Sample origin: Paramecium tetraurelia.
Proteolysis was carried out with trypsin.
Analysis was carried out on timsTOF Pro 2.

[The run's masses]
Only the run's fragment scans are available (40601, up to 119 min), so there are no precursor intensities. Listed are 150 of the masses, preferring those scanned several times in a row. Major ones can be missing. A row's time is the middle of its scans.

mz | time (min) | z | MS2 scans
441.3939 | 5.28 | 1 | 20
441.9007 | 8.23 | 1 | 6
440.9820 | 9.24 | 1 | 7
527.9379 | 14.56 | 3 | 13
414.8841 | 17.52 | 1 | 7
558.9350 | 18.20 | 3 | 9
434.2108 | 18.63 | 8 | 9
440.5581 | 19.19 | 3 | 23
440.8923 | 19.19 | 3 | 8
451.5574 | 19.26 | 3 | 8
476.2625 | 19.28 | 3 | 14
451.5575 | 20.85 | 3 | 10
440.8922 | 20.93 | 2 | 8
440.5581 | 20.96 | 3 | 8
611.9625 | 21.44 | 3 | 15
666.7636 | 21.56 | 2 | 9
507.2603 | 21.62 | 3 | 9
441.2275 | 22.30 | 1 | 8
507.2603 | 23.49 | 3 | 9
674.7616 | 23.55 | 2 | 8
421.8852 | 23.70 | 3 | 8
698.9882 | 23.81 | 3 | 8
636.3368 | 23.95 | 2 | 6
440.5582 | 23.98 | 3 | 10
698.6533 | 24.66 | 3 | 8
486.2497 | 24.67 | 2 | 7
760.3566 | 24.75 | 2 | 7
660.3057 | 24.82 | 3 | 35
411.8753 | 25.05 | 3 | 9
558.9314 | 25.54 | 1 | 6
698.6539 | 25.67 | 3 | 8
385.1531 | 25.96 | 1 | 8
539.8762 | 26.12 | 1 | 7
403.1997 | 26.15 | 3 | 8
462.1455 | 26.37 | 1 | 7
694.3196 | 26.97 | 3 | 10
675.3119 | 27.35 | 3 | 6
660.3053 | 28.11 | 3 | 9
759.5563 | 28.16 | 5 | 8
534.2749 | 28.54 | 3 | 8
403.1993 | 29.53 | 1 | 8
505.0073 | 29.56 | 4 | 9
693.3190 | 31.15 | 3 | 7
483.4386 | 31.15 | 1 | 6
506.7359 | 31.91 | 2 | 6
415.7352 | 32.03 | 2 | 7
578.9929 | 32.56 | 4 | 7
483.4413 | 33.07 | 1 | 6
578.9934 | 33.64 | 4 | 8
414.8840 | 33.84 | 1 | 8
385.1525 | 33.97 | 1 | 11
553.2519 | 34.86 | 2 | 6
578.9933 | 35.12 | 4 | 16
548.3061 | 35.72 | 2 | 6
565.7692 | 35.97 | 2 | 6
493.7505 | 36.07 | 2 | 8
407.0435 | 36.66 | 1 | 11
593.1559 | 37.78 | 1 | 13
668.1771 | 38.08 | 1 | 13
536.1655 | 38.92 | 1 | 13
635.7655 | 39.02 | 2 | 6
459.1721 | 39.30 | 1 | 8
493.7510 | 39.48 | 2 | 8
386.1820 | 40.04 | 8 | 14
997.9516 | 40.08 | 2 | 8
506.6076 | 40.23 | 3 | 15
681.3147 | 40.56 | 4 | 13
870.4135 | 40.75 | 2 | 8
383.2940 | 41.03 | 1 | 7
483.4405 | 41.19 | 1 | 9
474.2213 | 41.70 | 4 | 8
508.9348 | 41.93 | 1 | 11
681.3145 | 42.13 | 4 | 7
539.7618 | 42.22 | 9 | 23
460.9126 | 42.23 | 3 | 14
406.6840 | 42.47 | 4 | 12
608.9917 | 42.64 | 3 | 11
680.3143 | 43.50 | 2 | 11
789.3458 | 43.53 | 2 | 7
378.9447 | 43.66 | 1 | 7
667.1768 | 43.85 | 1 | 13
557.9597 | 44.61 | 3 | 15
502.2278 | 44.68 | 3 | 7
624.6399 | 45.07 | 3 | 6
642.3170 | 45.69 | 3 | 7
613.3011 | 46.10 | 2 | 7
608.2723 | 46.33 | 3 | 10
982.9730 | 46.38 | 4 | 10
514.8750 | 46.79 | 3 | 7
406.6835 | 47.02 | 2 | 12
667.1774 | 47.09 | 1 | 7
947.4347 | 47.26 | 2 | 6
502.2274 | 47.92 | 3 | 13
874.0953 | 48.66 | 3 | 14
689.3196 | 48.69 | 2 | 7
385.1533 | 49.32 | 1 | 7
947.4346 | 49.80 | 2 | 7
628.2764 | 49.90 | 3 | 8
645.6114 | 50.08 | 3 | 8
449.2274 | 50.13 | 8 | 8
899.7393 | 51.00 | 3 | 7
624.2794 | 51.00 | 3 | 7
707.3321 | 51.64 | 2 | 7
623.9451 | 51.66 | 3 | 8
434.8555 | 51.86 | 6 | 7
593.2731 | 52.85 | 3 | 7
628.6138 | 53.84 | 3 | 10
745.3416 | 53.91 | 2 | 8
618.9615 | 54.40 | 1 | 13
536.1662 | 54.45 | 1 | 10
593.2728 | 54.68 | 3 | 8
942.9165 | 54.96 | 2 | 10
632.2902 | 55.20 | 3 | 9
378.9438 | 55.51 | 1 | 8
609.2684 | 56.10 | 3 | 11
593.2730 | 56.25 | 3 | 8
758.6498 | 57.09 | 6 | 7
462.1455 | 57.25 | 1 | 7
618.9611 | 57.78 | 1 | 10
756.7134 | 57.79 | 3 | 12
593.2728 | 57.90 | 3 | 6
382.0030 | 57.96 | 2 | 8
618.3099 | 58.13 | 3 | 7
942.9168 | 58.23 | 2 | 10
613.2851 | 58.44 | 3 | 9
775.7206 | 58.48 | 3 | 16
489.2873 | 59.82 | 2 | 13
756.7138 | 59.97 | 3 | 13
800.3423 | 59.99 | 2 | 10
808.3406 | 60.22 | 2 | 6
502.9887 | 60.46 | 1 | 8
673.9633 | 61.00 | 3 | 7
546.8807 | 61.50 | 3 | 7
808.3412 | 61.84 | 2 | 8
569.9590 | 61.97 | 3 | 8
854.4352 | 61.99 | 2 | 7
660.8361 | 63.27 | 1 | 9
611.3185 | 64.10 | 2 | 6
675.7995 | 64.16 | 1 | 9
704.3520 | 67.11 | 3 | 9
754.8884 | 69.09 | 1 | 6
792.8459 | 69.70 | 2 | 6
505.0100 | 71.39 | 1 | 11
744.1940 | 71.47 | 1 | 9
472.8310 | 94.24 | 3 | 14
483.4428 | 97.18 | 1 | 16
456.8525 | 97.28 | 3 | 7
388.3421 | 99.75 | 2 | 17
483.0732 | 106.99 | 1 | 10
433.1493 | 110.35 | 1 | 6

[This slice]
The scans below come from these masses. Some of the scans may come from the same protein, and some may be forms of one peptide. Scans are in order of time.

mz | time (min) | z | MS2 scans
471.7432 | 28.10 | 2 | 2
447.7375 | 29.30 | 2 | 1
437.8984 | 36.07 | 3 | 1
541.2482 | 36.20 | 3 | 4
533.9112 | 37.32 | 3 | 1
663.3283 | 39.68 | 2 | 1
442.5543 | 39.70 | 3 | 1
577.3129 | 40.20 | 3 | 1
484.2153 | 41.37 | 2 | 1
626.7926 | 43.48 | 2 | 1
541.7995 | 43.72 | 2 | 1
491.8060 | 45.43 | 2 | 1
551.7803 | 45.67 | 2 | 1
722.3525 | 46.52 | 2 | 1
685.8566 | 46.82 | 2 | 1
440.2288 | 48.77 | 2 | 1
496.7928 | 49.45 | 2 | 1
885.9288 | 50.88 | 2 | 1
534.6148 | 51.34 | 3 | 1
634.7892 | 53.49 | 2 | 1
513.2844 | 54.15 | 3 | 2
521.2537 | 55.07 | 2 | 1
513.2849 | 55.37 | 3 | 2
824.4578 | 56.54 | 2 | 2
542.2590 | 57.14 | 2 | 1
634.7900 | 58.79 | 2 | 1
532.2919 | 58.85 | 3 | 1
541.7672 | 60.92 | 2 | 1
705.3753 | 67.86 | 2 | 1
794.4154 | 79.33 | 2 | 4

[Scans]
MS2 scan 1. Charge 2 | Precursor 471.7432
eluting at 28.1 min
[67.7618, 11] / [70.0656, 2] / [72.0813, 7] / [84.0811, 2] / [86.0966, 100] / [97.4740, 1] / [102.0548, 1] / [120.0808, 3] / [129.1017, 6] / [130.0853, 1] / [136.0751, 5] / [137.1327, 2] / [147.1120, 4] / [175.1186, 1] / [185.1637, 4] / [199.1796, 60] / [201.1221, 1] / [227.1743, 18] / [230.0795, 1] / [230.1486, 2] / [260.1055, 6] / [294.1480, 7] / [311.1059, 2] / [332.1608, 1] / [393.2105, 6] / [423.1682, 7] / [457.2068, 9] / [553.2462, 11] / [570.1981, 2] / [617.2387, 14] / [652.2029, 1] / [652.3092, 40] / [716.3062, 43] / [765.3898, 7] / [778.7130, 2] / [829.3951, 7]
Identified fragments:
147.1120	y1
294.1480	y2
457.2068	y3
617.2387	y4
716.3062	y5
829.3951	y6
227.1743	b2
129.1017	y1-H2O
130.0853	y1-NH3
230.1486	y2-CH4SO
393.2105	y3-CH4SO
652.3092	y5-CH4SO
765.3898	y6-CH4SO
199.1796	a2
260.1055	int. VC(cam)
311.1059	int. YM(ox)
423.1682	int. VC(cam)Y
570.1981	int. VC(cam)YM(ox)
72.0813	imm. V
84.0811	imm. K-NH3
86.0966	imm. L/I
136.0751	imm. Y
Best hit: IIVC(cam)YM(ox)K, probability 99%
From: BDBT FKBP like N-terminal domain-containing protein (GSPATT00002579001, A0DQ62)

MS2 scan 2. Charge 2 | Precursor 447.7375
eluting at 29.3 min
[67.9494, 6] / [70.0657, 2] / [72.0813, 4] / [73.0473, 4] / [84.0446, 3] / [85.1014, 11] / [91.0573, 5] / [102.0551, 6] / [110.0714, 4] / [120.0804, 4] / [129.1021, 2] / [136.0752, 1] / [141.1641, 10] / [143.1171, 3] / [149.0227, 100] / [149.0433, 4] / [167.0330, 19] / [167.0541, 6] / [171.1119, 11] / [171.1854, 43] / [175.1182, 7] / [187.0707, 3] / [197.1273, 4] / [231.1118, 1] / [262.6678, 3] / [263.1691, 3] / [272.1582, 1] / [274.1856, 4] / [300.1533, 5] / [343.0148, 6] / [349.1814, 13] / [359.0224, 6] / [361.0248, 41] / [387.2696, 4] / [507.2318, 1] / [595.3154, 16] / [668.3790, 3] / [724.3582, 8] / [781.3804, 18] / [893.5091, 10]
Identified fragments:
175.1182	y1
349.1814	y3
595.3154	y5
724.3582	y6
781.3804	y7
171.1119	b2
300.1533	b3
143.1171	a2
272.1582	a3
72.0813	imm. V
84.0446	imm. E-H2O
102.0551	imm. E
120.0804	imm. F
Best hit: LGEFVSSR, probability 99%
From: Protein kinase domain-containing protein (GSPATT00021304001, A0DXA5)

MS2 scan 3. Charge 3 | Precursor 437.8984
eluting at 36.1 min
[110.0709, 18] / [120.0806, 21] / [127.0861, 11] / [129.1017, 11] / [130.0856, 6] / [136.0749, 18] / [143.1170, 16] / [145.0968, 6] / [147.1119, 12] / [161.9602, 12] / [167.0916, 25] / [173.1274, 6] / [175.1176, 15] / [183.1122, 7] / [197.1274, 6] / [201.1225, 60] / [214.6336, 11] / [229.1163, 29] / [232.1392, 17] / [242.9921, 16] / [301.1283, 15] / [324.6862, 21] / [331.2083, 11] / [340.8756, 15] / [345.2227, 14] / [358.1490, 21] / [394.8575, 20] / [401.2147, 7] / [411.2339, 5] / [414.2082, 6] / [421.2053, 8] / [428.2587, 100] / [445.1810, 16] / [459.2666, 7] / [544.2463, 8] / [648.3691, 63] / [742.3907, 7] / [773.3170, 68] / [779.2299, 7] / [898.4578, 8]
Identified fragments:
175.1176	y1
232.1392	y2
345.2227	y3
459.2666	y4
401.2147	y7++
898.4578	y8
414.2082	b3
110.0709	imm. H
136.0749	imm. Y
Best hit: IYHPNIDNLGR, probability 90%
From: UBC core domain-containing protein (GSPATT00002945001, A0DY60)

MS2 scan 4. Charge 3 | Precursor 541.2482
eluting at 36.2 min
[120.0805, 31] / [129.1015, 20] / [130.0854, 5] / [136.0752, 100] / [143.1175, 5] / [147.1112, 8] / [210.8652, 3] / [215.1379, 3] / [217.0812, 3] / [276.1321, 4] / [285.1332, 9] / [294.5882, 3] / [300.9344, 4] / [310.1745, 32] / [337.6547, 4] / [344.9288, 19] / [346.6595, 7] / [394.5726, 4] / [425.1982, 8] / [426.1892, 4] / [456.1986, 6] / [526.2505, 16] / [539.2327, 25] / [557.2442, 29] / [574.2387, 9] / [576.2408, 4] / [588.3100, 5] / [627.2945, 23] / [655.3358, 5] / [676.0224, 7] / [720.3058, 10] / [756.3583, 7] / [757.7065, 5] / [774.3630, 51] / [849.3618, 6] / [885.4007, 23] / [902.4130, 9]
Identified fragments:
147.1112	y1
310.1745	y2
425.1982	y3
526.2505	y4
627.2945	y5
774.3630	y6
902.4130	y7
285.1332	b2
456.1986	b4
557.2442	b5
720.3058	b6
129.1015	y1-H2O
130.0854	y1-NH3
756.3583	y6-H2O
885.4007	y7-NH3
539.2327	b5-H2O
217.0812	int. TD
276.1321	int. QF
120.0805	imm. F
136.0752	imm. Y
Best hit: FHGNTYQFTTDYK, probability 99%
From: FACT complex subunit SSRP1 (GSPATT00019702001, A0DSI1)

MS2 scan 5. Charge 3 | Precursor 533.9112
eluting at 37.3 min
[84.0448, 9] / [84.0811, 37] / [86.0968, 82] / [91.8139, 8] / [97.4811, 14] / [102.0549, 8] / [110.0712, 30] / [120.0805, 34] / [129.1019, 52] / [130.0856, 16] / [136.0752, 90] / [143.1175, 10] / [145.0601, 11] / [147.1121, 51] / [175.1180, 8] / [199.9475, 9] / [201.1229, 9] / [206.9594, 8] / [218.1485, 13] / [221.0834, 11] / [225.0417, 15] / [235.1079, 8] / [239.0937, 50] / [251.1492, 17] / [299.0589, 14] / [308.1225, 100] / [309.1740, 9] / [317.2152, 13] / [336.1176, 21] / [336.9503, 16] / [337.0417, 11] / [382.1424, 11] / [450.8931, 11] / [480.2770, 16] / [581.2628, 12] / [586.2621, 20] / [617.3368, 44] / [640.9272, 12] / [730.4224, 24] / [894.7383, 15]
Identified fragments: none made
Best hit: not identified

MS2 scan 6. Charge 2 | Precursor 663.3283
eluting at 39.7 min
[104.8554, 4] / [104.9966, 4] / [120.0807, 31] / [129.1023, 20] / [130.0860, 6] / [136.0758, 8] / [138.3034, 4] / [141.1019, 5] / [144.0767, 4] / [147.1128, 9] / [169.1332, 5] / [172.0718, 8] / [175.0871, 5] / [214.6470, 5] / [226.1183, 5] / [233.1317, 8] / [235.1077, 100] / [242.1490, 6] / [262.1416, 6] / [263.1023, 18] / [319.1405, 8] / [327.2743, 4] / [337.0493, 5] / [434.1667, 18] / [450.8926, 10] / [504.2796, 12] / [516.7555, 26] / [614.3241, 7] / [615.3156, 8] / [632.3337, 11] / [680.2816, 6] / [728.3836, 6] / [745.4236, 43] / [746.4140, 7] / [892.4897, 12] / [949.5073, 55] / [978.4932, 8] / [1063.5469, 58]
Identified fragments:
147.1128	y1
262.1416	y2
504.2796	y4
632.3337	y5
745.4236	y6
892.4897	y7
949.5073	y8
1063.5469	y9
263.1023	b2
434.1667	b4
129.1023	y1-H2O
130.0860	y1-NH3
614.3241	y5-H2O
615.3156	y5-NH3
728.3836	y6-NH3
235.1077	a2
144.0767	int. NG-CO
172.0718	int. NG
242.1490	int. LQ
319.1405	int. FNG
120.0807	imm. F
Best hit: DFNGFLQNKDK, probability 99%
From: BDBT FKBP like N-terminal domain-containing protein (GSPATT00002579001, A0DQ62)

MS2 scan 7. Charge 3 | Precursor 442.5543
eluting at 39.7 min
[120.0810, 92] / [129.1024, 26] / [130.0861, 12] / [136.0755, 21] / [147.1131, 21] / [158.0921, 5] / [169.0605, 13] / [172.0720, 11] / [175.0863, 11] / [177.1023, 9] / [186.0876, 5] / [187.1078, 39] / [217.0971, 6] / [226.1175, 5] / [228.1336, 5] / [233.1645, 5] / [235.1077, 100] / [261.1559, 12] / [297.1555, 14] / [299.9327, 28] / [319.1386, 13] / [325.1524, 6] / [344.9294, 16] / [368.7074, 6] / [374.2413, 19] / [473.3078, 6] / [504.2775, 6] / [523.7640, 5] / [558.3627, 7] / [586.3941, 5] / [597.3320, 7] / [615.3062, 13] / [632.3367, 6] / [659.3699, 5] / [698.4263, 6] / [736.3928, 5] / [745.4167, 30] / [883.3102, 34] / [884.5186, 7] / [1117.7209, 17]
Same neutral mass as scan 6, in a different charge state and at about the same time. The peaks in common include scan 6's y1, y4, y5 and y6.
Identified fragments:
147.1131	y1
504.2775	y4
632.3367	y5
745.4167	y6
129.1024	y1-H2O
130.0861	y1-NH3
187.1078	y3-NH3++
615.3062	y5-NH3
523.7640	b9-H2O++
235.1077	a2
172.0720	int. NG
319.1386	int. FNG
120.0810	imm. F
Best hit: DFNGFLQNKDK, probability 90%
From: BDBT FKBP like N-terminal domain-containing protein (GSPATT00002579001, A0DQ62)

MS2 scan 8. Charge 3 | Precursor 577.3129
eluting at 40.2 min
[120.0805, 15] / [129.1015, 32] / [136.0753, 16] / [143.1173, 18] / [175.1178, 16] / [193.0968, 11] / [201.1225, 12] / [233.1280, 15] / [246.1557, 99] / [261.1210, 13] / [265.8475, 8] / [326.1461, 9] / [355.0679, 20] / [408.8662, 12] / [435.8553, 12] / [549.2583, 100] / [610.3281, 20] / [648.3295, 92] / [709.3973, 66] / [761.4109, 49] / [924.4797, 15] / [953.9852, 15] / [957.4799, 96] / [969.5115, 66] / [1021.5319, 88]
Identified fragments:
175.1178	y1
246.1557	y2
549.2583	y5
648.3295	y6
761.4109	y7
924.4797	y8
1021.5319	y9
610.3281	b6
709.3973	b7
969.5115	b9
201.1225	int. VT
233.1280	int. PY-CO
261.1210	int. PY
326.1461	int. PNN
136.0753	imm. Y
Best hit: KVGPNNVPYIVTSDAR, probability 99%
From: 40S ribosomal protein S4 (GSPATT00037070001, A0CBX0)

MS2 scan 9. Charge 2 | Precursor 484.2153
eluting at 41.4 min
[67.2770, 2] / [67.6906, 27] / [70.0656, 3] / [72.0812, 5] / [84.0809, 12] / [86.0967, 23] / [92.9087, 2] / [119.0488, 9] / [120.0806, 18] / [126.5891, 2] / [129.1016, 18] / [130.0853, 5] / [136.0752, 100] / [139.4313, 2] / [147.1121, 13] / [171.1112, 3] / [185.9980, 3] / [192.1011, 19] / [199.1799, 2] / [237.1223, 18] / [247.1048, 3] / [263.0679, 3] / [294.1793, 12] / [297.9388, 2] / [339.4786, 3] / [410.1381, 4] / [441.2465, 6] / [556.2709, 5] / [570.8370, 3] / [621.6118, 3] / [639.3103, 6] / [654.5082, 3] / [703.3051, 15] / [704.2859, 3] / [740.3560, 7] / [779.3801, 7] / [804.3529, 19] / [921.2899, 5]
Identified fragments:
147.1121	y1
294.1793	y2
441.2465	y3
556.2709	y4
703.3051	y5
804.3529	y6
129.1016	y1-H2O
130.0853	y1-NH3
639.3103	y5-CH4SO
740.3560	y6-CH4SO
247.1048	b2-H2O
237.1223	a2
263.0679	int. M(ox)D
410.1381	int. M(ox)DF
84.0809	imm. K-NH3
120.0806	imm. F
136.0752	imm. Y
Best hit: YTM(ox)DFFK, probability 99%
From: FACT complex subunit SSRP1 (GSPATT00019702001, A0DSI1)

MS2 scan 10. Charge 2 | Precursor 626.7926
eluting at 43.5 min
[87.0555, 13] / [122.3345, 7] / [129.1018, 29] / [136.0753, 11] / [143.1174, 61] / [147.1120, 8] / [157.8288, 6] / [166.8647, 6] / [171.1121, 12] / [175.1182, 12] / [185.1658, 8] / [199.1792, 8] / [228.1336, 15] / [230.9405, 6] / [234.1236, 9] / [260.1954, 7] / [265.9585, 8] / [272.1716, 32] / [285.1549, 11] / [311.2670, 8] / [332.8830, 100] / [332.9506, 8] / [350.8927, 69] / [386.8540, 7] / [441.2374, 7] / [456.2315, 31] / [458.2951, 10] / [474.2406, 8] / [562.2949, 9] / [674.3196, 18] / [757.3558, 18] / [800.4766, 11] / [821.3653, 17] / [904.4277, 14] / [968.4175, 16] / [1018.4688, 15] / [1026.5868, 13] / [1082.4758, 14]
Identified fragments:
175.1182	y1
272.1716	y2
474.2406	y3
674.3196	y5
821.3653	y6
968.4175	y7
1082.4758	y8
171.1121	b2
285.1549	b3
456.2315	y3-H2O
757.3558	y6-CH4SO
904.4277	y7-CH4SO
1018.4688	y8-CH4SO
143.1174	a2
87.0555	imm. N
Best hit: GINFM(ox)EAW(ox)PR, probability 75%
From: BDBT FKBP like N-terminal domain-containing protein (GSPATT00002579001, A0DQ62), if the peptide is right

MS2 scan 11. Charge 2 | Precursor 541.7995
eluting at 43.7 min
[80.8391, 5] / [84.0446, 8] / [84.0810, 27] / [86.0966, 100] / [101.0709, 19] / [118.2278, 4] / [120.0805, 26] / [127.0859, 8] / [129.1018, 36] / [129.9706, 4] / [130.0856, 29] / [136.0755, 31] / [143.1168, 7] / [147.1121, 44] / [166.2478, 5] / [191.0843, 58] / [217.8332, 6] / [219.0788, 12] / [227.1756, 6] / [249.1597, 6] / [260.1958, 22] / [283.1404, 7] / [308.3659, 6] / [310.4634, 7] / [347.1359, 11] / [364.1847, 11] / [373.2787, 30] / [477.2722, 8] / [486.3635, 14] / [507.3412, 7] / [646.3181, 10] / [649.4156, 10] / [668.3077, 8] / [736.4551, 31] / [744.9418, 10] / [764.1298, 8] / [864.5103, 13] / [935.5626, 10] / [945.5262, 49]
Identified fragments:
147.1121	y1
260.1958	y2
373.2787	y3
486.3635	y4
736.4551	y6
864.5103	y7
935.5626	y8
219.0788	b2
347.1359	b3
129.1018	y1-H2O
130.0856	y1-NH3
283.1404	b3-CH4SO
646.3181	b6-CH4SO
191.0843	a2
227.1756	int. IL
364.1847	int. SYI
84.0446	imm. Q-NH3
84.0810	imm. K-NH3
86.0966	imm. L/I
101.0709	imm. Q
136.0755	imm. Y
Best hit: M(ox)AQSYILLK, probability 99%
From: BDBT FKBP like N-terminal domain-containing protein (GSPATT00002579001, A0DQ62)

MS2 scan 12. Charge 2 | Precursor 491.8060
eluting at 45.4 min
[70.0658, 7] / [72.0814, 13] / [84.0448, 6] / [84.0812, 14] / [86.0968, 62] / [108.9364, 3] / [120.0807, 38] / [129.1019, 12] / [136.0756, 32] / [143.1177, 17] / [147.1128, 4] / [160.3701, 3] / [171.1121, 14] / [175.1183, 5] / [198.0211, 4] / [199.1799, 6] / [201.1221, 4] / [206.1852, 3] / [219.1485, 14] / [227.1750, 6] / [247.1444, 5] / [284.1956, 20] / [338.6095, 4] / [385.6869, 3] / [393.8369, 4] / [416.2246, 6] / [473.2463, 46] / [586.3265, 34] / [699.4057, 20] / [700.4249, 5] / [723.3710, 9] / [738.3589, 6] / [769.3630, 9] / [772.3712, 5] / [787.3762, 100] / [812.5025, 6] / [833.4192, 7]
Identified fragments:
175.1183	y1
416.2246	y4
473.2463	y5
586.3265	y6
699.4057	y7
812.5025	y8
171.1121	b2
284.1956	b3
143.1177	a2
199.1799	int. IL-CO
227.1750	int. IL
70.0658	imm. P
72.0814	imm. V
86.0968	imm. L/I
Best hit: AVILLGGPSR, probability 99%
From: Uncharacterized protein (GSPATT00032380001, A0BUD1)

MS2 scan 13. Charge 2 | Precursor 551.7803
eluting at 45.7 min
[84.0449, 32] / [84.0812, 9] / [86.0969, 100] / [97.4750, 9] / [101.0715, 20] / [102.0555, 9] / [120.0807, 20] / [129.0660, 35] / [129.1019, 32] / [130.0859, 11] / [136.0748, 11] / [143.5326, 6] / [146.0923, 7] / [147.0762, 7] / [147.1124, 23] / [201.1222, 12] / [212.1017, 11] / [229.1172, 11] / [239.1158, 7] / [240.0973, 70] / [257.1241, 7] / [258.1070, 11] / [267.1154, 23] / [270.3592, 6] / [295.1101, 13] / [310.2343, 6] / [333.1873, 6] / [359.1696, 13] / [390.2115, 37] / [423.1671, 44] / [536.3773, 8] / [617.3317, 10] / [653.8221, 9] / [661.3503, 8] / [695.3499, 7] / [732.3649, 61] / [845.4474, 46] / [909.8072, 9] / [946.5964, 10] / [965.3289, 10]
Identified fragments:
147.1124	y1
333.1873	y2
390.2115	y3
617.3317	y5
732.3649	y6
845.4474	y7
258.1070	b2
129.1019	y1-H2O
130.0859	y1-NH3
240.0973	b2-H2O
102.0555	a1
201.1222	int. LD-CO
229.1172	int. LD
84.0449	imm. E-H2O
84.0812	imm. K-NH3
86.0969	imm. L/I
101.0715	imm. Q
Best hit: EQLDNIGWK, probability 99%
From: FACT complex subunit SSRP1 (GSPATT00019702001, A0DSI1)

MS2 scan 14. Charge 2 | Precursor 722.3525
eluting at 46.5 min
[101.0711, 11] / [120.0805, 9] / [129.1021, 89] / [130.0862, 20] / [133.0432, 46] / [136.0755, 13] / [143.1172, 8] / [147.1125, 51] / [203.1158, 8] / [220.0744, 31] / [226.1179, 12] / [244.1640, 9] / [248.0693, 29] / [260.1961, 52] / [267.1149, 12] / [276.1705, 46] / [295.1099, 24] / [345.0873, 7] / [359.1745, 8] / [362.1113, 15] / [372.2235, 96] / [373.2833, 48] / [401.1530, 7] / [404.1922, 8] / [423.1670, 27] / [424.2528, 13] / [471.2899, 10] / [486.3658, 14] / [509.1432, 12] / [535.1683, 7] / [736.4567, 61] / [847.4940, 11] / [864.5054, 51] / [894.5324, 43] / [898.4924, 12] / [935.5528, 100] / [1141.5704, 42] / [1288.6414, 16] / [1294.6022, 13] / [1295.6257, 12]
Compared with scan 11, the neutral mass is about 361.11 Da heavier. Shared peaks include scan 11's y1, y2, y3, y4, y6 and y8.
Identified fragments:
147.1125	y1
260.1961	y2
373.2833	y3
486.3658	y4
736.4567	y6
935.5528	y8
248.0693	b2
362.1113	b3
509.1432	b4
129.1021	y1-H2O
130.0862	y1-NH3
847.4940	y7-NH3
424.2528	y7-NH3++
345.0873	b3-NH3
133.0432	a1
220.0744	a2
101.0711	imm. Q
136.0755	imm. Y
Best hit: C(cam)SNM(ox)AQSYILLK, probability 99%
From: BDBT FKBP like N-terminal domain-containing protein (GSPATT00002579001, A0DQ62)

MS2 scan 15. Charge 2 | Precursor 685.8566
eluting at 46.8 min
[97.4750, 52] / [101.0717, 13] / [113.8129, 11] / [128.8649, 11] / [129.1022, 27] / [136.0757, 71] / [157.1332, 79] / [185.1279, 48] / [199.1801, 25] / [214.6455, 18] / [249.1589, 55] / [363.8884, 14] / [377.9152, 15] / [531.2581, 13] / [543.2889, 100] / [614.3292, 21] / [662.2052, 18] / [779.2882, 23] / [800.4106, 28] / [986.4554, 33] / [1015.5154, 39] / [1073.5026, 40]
Identified fragments:
543.2889	y5
614.3292	y6
800.4106	y7
986.4554	y9
1073.5026	y10
185.1279	b2
129.1022	y1-H2O
157.1332	a2
101.0717	imm. Q
Best hit: AILSGEWAPNGQK, probability 99%
From: Arp2/3 complex 41 kDa subunit (GSPATT00002218001, A0DGC2)

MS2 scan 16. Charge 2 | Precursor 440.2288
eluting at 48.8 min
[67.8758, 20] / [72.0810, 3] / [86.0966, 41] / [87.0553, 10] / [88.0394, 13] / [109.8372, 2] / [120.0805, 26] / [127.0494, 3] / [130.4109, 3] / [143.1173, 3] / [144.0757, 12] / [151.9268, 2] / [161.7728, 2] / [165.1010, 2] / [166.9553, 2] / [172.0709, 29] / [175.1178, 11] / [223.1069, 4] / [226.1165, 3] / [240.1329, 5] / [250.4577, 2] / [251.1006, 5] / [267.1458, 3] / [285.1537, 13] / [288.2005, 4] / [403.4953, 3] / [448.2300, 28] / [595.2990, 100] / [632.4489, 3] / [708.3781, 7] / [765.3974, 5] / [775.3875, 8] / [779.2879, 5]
Identified fragments:
175.1178	y1
288.2005	y2
448.2300	y3
595.2990	y4
708.3781	y5
765.3974	y6
172.0709	b2
285.1537	b3
267.1458	b3-H2O
87.0553	a1
144.0757	a2
86.0966	imm. L/I
120.0805	imm. F
Best hit: NGLFC(cam)LR, probability 99%
From: FACT complex subunit SSRP1 (GSPATT00019702001, A0DSI1)

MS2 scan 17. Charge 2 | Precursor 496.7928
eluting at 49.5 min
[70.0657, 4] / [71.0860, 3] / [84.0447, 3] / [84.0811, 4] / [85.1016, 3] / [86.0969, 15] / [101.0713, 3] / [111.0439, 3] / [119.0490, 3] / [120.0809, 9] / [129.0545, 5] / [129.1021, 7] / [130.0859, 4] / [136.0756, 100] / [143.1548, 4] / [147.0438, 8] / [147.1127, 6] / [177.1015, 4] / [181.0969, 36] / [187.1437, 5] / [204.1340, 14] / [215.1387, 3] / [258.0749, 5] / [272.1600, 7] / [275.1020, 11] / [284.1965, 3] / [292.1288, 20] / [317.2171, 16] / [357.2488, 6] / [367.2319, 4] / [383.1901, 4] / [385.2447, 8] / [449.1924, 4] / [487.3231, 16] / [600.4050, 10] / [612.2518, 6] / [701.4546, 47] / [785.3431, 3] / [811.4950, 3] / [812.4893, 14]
Identified fragments:
147.1127	y1
204.1340	y2
317.2171	y3
487.3231	y5
600.4050	y6
701.4546	y7
292.1288	b2
129.1021	y1-H2O
130.0859	y1-NH3
811.4950	y8-H2O
812.4893	y8-NH3
275.1020	b2-NH3
187.1437	int. TL-CO
215.1387	int. TL
272.1600	int. TLG
284.1965	int. LGL
385.2447	int. TLGL
84.0447	imm. Q-NH3
84.0811	imm. K-NH3
86.0969	imm. L/I
101.0713	imm. Q
136.0756	imm. Y
Best hit: YQTLGLLGK, probability 99%
From: Protein kinase domain-containing protein (GSPATT00021304001, A0DXA5)

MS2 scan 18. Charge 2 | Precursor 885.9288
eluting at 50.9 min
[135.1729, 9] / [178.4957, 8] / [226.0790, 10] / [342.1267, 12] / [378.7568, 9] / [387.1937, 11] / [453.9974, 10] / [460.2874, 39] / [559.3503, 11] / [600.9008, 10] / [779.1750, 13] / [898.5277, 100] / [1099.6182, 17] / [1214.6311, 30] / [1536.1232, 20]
Identified fragments:
460.2874	y4
559.3503	y5
898.5277	y8
1099.6182	y10
1214.6311	y11
226.0790	b2-H2O
342.1267	int. PED
Best hit: ENSPEDSNPELVATLR, probability 90%
From: Gamma carbonic anhydrase (GSPATT00034275001, A0C1Y1)

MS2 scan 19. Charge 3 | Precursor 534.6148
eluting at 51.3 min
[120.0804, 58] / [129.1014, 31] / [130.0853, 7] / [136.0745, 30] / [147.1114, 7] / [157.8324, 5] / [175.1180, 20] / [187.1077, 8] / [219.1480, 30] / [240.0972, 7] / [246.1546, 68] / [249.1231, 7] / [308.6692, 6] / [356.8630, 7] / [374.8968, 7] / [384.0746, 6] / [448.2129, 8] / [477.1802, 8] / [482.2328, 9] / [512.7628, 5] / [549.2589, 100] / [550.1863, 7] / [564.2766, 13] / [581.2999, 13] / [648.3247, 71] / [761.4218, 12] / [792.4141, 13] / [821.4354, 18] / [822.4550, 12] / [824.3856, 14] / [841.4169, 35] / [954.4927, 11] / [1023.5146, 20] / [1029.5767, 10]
Against scan 8, the neutral mass is about 128.09 Da lighter. Shared peaks include scan 8's y1, y2, y5 and y6. Moved by the same mass: that scan's b6 to 482.2328 (b5 here), b7 to 581.2999 (b6 here), b9 to 841.4169 (b8 here).
Identified fragments:
175.1180	y1
246.1546	y2
448.2129	y4
549.2589	y5
648.3247	y6
482.2328	b5
581.2999	b6
841.4169	b8
954.4927	b9
564.2766	b6-NH3
824.3856	b8-NH3
129.1014	a2
136.0745	imm. Y
Best hit: VGPNNVPYIVTSDAR, probability 99%
From: 40S ribosomal protein S4 (GSPATT00037070001, A0CBX0)

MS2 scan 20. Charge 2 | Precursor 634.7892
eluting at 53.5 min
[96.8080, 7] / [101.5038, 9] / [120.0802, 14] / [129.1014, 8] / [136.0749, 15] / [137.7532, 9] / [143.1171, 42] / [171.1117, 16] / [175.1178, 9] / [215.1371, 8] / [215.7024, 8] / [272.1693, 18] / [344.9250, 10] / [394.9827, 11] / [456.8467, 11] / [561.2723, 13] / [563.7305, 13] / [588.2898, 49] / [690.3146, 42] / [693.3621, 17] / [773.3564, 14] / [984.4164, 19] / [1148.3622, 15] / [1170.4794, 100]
Identified fragments:
175.1178	y1
272.1693	y2
561.2723	y4
690.3146	y5
984.4164	y7
171.1117	b2
773.3564	y6-CH4SO
143.1171	a2
120.0802	imm. F
Best hit: GINFM(ox)EAW(diox)PR, probability 90%
From: BDBT FKBP like N-terminal domain-containing protein (GSPATT00002579001, A0DQ62)

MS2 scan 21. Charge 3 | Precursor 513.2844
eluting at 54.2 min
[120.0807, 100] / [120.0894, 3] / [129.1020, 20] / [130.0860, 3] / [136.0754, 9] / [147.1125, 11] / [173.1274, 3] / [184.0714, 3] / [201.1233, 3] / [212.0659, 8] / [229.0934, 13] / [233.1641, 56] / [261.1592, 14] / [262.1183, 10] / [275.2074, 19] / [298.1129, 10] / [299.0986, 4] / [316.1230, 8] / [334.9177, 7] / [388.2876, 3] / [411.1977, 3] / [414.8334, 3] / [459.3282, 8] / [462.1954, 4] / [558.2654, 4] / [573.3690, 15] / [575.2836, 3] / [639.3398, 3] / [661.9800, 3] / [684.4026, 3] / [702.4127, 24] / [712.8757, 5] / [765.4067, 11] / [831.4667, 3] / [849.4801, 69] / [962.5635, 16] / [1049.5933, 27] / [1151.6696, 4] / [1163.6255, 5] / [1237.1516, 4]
Identified fragments:
147.1125	y1
275.2074	y2
388.2876	y3
459.3282	y4
573.3690	y5
702.4127	y6
849.4801	y7
962.5635	y8
1049.5933	y9
1163.6255	y10
639.3398	y11++
712.8757	y12++
261.1592	b2
129.1020	y1-H2O
130.0860	y1-NH3
684.4026	y6-H2O
831.4667	y7-H2O
558.2654	b5-H2O
233.1641	a2
173.1274	int. SL-CO
201.1233	int. SL
229.0934	int. NN
262.1183	int. FN
298.1129	int. NNS-H2O
316.1230	int. NNS
462.1954	int. FENA
120.0807	imm. F
Best hit: LFNNSLFENAIKK, probability 99%
From: BDBT FKBP like N-terminal domain-containing protein (GSPATT00002579001, A0DQ62)

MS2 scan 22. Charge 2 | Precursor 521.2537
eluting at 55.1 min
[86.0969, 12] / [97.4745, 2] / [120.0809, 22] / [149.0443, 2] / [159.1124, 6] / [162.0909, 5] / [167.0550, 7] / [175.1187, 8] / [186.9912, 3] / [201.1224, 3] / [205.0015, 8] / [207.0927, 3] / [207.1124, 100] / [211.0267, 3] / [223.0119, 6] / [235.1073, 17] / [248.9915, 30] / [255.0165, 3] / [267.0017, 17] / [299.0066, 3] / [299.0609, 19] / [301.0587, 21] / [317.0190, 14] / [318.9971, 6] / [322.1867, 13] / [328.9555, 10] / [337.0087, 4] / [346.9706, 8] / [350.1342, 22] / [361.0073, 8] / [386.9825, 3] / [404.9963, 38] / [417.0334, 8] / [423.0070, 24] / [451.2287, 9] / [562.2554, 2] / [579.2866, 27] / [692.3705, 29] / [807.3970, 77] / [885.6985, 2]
Identified fragments:
175.1187	y1
322.1867	y2
451.2287	y3
579.2866	y4
692.3705	y5
807.3970	y6
235.1073	b2
350.1342	b3
562.2554	y4-NH3
207.1124	a2
86.0969	imm. L/I
120.0809	imm. F
Best hit: SFDLQEFR, probability 99%
From: Protein kinase domain-containing protein (GSPATT00021304001, A0DXA5)

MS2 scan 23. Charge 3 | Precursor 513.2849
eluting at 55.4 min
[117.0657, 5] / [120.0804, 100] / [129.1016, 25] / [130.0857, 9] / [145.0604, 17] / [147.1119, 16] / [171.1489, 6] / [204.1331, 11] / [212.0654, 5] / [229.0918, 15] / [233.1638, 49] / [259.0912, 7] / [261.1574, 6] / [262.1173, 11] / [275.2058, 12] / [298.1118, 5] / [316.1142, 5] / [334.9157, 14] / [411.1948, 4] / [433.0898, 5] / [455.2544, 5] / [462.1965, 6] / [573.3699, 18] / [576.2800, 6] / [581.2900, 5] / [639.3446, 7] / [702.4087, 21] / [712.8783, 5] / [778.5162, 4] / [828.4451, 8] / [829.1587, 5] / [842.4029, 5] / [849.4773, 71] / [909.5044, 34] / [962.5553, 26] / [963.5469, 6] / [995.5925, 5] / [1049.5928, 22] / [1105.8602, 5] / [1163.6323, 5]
The same precursor as scan 21. The peaks in common include scan 21's y5, y6, y7, y8, y9, y10, y11++ and y12++.
Identified fragments:
147.1119	y1
275.2058	y2
573.3699	y5
702.4087	y6
849.4773	y7
962.5553	y8
1049.5928	y9
1163.6323	y10
639.3446	y11++
712.8783	y12++
261.1574	b2
576.2800	b5
129.1016	y1-H2O
130.0857	y1-NH3
233.1638	a2
229.0918	int. NN
262.1173	int. FN
462.1965	int. FENA
120.0804	imm. F
Best hit: LFNNSLFENAIKK, probability 99%
From: BDBT FKBP like N-terminal domain-containing protein (GSPATT00002579001, A0DQ62)

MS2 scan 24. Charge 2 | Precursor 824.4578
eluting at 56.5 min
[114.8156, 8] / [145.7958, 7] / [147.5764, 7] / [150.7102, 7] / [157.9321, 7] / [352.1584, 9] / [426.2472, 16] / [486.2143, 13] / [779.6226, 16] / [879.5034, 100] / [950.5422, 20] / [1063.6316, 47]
Identified fragments:
426.2472	y4
879.5034	y9
950.5422	y10
1063.6316	y11
486.2143	b5
Best hit: LEDGAVLAPGTVVPPGR, probability 90%
From: Gamma carbonic anhydrase (GSPATT00034275001, A0C1Y1)

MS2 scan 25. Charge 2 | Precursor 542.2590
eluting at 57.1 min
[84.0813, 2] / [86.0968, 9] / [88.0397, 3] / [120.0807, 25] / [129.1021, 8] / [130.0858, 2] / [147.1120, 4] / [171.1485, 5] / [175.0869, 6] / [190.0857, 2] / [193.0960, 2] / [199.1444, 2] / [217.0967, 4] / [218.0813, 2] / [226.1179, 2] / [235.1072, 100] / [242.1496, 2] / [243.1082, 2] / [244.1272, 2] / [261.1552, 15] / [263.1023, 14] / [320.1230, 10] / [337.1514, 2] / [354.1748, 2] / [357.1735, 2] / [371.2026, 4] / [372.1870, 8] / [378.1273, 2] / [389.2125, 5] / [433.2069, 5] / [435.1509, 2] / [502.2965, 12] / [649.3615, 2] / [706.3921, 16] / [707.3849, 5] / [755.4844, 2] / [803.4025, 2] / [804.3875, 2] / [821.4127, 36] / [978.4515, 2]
Relative to scan 6, the neutral mass is about 242.14 Da lighter. Recurring here: scan 6's b2 and y1. Moved by the same mass: that scan's y9 to 821.4127 (y7 here).
Identified fragments:
147.1120	y1
261.1552	y2
389.2125	y3
502.2965	y4
649.3615	y5
706.3921	y6
821.4127	y7
263.1023	b2
378.1273	b3
435.1509	b4
129.1021	y1-H2O
130.0858	y1-NH3
244.1272	y2-NH3
371.2026	y3-H2O
372.1870	y3-NH3
804.3875	y7-NH3
88.0397	a1
235.1072	a2
242.1496	int. LQ
243.1082	int. QN
320.1230	int. FN(deam)G
433.2069	int. N(deam)GFL
84.0813	imm. K-NH3
86.0968	imm. L/I
120.0807	imm. F
Best hit: DFN(deam)GFLQNK, probability 99%
From: BDBT FKBP like N-terminal domain-containing protein (GSPATT00002579001, A0DQ62)

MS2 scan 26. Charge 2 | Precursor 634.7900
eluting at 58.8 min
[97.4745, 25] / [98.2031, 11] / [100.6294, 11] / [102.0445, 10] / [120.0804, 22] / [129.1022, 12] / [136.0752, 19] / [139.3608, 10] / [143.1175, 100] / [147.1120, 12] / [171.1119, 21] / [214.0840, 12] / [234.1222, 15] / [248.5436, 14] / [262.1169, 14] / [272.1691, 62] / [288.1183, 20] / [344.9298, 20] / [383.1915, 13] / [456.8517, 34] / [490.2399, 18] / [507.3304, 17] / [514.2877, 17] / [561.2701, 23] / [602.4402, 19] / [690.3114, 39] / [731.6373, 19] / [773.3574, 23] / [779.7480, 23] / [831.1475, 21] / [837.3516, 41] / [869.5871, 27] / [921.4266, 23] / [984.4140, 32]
The same precursor as scan 20, but 5 min later. Shared peaks include that scan's b2, y2, y4, y5 and y7.
Identified fragments:
272.1691	y2
490.2399	y3
561.2701	y4
690.3114	y5
837.3516	y6
984.4140	y7
171.1119	b2
143.1175	a2
234.1222	int. NF-CO
262.1169	int. NF
120.0804	imm. F
Best hit: GINFM(ox)EAW(diox)PR, probability 90%
From: BDBT FKBP like N-terminal domain-containing protein (GSPATT00002579001, A0DQ62)

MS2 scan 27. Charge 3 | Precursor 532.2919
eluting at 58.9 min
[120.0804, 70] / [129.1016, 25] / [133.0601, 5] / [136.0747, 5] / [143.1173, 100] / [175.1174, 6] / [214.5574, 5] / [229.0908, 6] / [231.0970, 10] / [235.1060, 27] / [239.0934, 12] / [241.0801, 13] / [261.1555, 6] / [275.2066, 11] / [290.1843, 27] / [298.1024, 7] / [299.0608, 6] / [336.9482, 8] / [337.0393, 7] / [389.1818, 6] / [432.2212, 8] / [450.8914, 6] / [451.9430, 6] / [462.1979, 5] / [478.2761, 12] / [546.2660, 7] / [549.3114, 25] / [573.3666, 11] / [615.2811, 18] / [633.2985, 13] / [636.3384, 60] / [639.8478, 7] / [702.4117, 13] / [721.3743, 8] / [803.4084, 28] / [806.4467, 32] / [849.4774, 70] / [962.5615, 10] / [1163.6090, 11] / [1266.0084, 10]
Relative to scan 23, this peptide measures about 57.02 Da heavier. Shared peaks include scan 23's y2, y5, y6, y7 and y8. Shifted by that mass: scan 23's b5 to 633.2985.
Identified fragments:
275.2066	y2
573.3666	y5
702.4117	y6
849.4774	y7
962.5615	y8
432.2212	b3
546.2660	b4
633.2985	b5
129.1016	y1-H2O
615.2811	b5-H2O
143.1173	a1
290.1843	a2
229.0908	int. NN
462.1979	int. FENA
120.0804	imm. F
Best hit: (cam)-LFNNSLFENAIKK, probability 70%
From: BDBT FKBP like N-terminal domain-containing protein (GSPATT00002579001, A0DQ62), if the peptide is right

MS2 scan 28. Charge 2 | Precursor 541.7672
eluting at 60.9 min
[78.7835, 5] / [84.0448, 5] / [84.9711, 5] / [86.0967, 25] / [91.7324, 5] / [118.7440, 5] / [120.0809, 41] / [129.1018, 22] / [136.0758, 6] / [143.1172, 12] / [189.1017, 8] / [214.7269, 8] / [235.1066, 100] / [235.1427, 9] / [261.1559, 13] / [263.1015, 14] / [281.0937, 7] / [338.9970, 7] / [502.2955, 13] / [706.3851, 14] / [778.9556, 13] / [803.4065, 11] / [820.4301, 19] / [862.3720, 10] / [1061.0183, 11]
Relative to scan 25, this peptide measures about 0.98 Da lighter. Recurring here: that scan's b2, y2, y4 and y6. Moved by the same mass: scan 25's y7 to 820.4301.
Identified fragments:
261.1559	y2
502.2955	y4
706.3851	y6
820.4301	y7
263.1015	b2
129.1018	y1-H2O
803.4065	y7-NH3
235.1066	a2
84.0448	imm. Q-NH3
86.0967	imm. L/I
120.0809	imm. F
Best hit: DFNGFLQNK, probability 99%
From: BDBT FKBP like N-terminal domain-containing protein (GSPATT00002579001, A0DQ62)

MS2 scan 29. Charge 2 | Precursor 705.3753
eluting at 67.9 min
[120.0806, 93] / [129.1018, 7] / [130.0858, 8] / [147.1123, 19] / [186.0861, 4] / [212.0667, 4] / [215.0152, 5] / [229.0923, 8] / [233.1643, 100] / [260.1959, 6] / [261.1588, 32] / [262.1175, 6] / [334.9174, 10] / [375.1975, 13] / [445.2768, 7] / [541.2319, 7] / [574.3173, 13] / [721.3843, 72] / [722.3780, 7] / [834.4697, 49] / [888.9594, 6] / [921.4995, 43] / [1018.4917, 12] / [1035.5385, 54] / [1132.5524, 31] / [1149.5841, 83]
Against scan 21, the neutral mass is about 128.10 Da lighter. Shared peaks include that scan's b2 and y1. Moved by the same mass: that scan's y3 to 260.1959 (y2 here), y5 to 445.2768 (y4 here), y6 to 574.3173 (y5 here), y7 to 721.3843 (y6 here), y8 to 834.4697 (y7 here).
Identified fragments:
147.1123	y1
260.1959	y2
445.2768	y4
574.3173	y5
721.3843	y6
834.4697	y7
921.4995	y8
1035.5385	y9
1149.5841	y10
261.1588	b2
375.1975	b3
129.1018	y1-H2O
130.0858	y1-NH3
233.1643	a2
186.0861	int. NA
229.0923	int. NN
262.1175	int. FN
120.0806	imm. F
Best hit: LFNNSLFENAIK, probability 99%
From: BDBT FKBP like N-terminal domain-containing protein (GSPATT00002579001, A0DQ62)

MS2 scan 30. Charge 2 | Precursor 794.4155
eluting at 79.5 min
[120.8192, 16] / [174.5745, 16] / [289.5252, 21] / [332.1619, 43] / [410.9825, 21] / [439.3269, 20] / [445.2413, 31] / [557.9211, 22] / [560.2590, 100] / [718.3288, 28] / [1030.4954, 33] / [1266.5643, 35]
Identified fragments:
560.2590	y4
1030.4954	y8
332.1619	b3
445.2413	b4
Best hit: AIM(ox)ILEDIIPQC(cam)R, probability 90%
From: BDBT FKBP like N-terminal domain-containing protein (GSPATT00002579001, A0DQ62)

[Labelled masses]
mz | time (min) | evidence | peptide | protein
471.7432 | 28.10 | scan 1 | IIVC(cam)YM(ox)K | BDBT FKBP like N-terminal domain-containing protein (A0DQ62)
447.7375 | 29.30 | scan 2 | LGEFVSSR | Protein kinase domain-containing protein (A0DXA5)
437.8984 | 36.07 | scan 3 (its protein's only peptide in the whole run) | IYHPNIDNLGR | UBC core domain-containing protein (A0DY60) (rests on one peptide)
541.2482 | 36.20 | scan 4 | FHGNTYQFTTDYK | FACT complex subunit SSRP1 (A0DSI1)
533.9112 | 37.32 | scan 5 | unknown | -
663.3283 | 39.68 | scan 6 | DFNGFLQNKDK | BDBT FKBP like N-terminal domain-containing protein (A0DQ62)
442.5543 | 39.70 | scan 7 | DFNGFLQNKDK | BDBT FKBP like N-terminal domain-containing protein (A0DQ62)
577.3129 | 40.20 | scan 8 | KVGPNNVPYIVTSDAR | 40S ribosomal protein S4 (A0CBX0)
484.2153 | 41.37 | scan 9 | YTM(ox)DFFK | FACT complex subunit SSRP1 (A0DSI1)
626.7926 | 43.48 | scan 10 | GINFM(ox)EAW(ox)PR (uncertain) | BDBT FKBP like N-terminal domain-containing protein (A0DQ62), if the peptide is right
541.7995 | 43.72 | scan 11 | M(ox)AQSYILLK | BDBT FKBP like N-terminal domain-containing protein (A0DQ62)
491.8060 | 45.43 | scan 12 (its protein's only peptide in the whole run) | AVILLGGPSR | Uncharacterized protein (A0BUD1) (rests on one peptide)
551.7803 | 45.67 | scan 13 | EQLDNIGWK | FACT complex subunit SSRP1 (A0DSI1)
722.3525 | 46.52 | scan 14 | C(cam)SNM(ox)AQSYILLK | BDBT FKBP like N-terminal domain-containing protein (A0DQ62)
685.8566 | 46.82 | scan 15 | AILSGEWAPNGQK | Arp2/3 complex 41 kDa subunit (A0DGC2)
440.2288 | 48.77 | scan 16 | NGLFC(cam)LR | FACT complex subunit SSRP1 (A0DSI1)
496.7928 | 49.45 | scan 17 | YQTLGLLGK | Protein kinase domain-containing protein (A0DXA5)
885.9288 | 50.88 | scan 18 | ENSPEDSNPELVATLR | Gamma carbonic anhydrase (A0C1Y1)
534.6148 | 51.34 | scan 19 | VGPNNVPYIVTSDAR | 40S ribosomal protein S4 (A0CBX0)
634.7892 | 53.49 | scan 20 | GINFM(ox)EAW(diox)PR | BDBT FKBP like N-terminal domain-containing protein (A0DQ62)
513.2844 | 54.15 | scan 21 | LFNNSLFENAIKK | BDBT FKBP like N-terminal domain-containing protein (A0DQ62)
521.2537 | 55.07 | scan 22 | SFDLQEFR | Protein kinase domain-containing protein (A0DXA5)
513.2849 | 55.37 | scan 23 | LFNNSLFENAIKK | BDBT FKBP like N-terminal domain-containing protein (A0DQ62)
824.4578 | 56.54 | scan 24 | LEDGAVLAPGTVVPPGR | Gamma carbonic anhydrase (A0C1Y1)
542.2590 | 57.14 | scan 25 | DFN(deam)GFLQNK | BDBT FKBP like N-terminal domain-containing protein (A0DQ62)
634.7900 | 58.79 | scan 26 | GINFM(ox)EAW(diox)PR | BDBT FKBP like N-terminal domain-containing protein (A0DQ62)
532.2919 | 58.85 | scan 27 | (cam)-LFNNSLFENAIKK (uncertain) | BDBT FKBP like N-terminal domain-containing protein (A0DQ62), if the peptide is right
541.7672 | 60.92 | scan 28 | DFNGFLQNK | BDBT FKBP like N-terminal domain-containing protein (A0DQ62)
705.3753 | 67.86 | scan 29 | LFNNSLFENAIK | BDBT FKBP like N-terminal domain-containing protein (A0DQ62)
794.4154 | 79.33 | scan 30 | AIM(ox)ILEDIIPQC(cam)R | BDBT FKBP like N-terminal domain-containing protein (A0DQ62)

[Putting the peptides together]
- Scans 1, 6, 7, 11, 14, 20, 21, 23, 25, 26, 28, 29 and 30: 9 peptides of BDBT FKBP like N-terminal domain-containing protein (GSPATT00002579001, A0DQ62). These scans cover residues 79-89, 184-196, 200-209, 229-240, 245-257 and 269-275 of its 318 residues. Scans 10 and 27 may belong here too.
- Scans 2, 17 and 22: 3 peptides of Protein kinase domain-containing protein (GSPATT00021304001, A0DXA5). These scans cover residues 209-216, 343-351 and 360-367 of its 620 residues.
- Scans 4, 9, 13 and 16: 4 peptides of FACT complex subunit SSRP1 (GSPATT00019702001, A0DSI1). These scans cover residues 131-137, 142-154, 209-217 and 253-259 of its 410 residues.
- Scans 8 and 19: 2 peptides of 40S ribosomal protein S4 (GSPATT00037070001, A0CBX0). These scans cover residues 155-170 of its 289 residues.
- Scans 18 and 24: 2 peptides of Gamma carbonic anhydrase (GSPATT00034275001, A0C1Y1). These scans cover residues 151-167 and 223-238 of its 250 residues.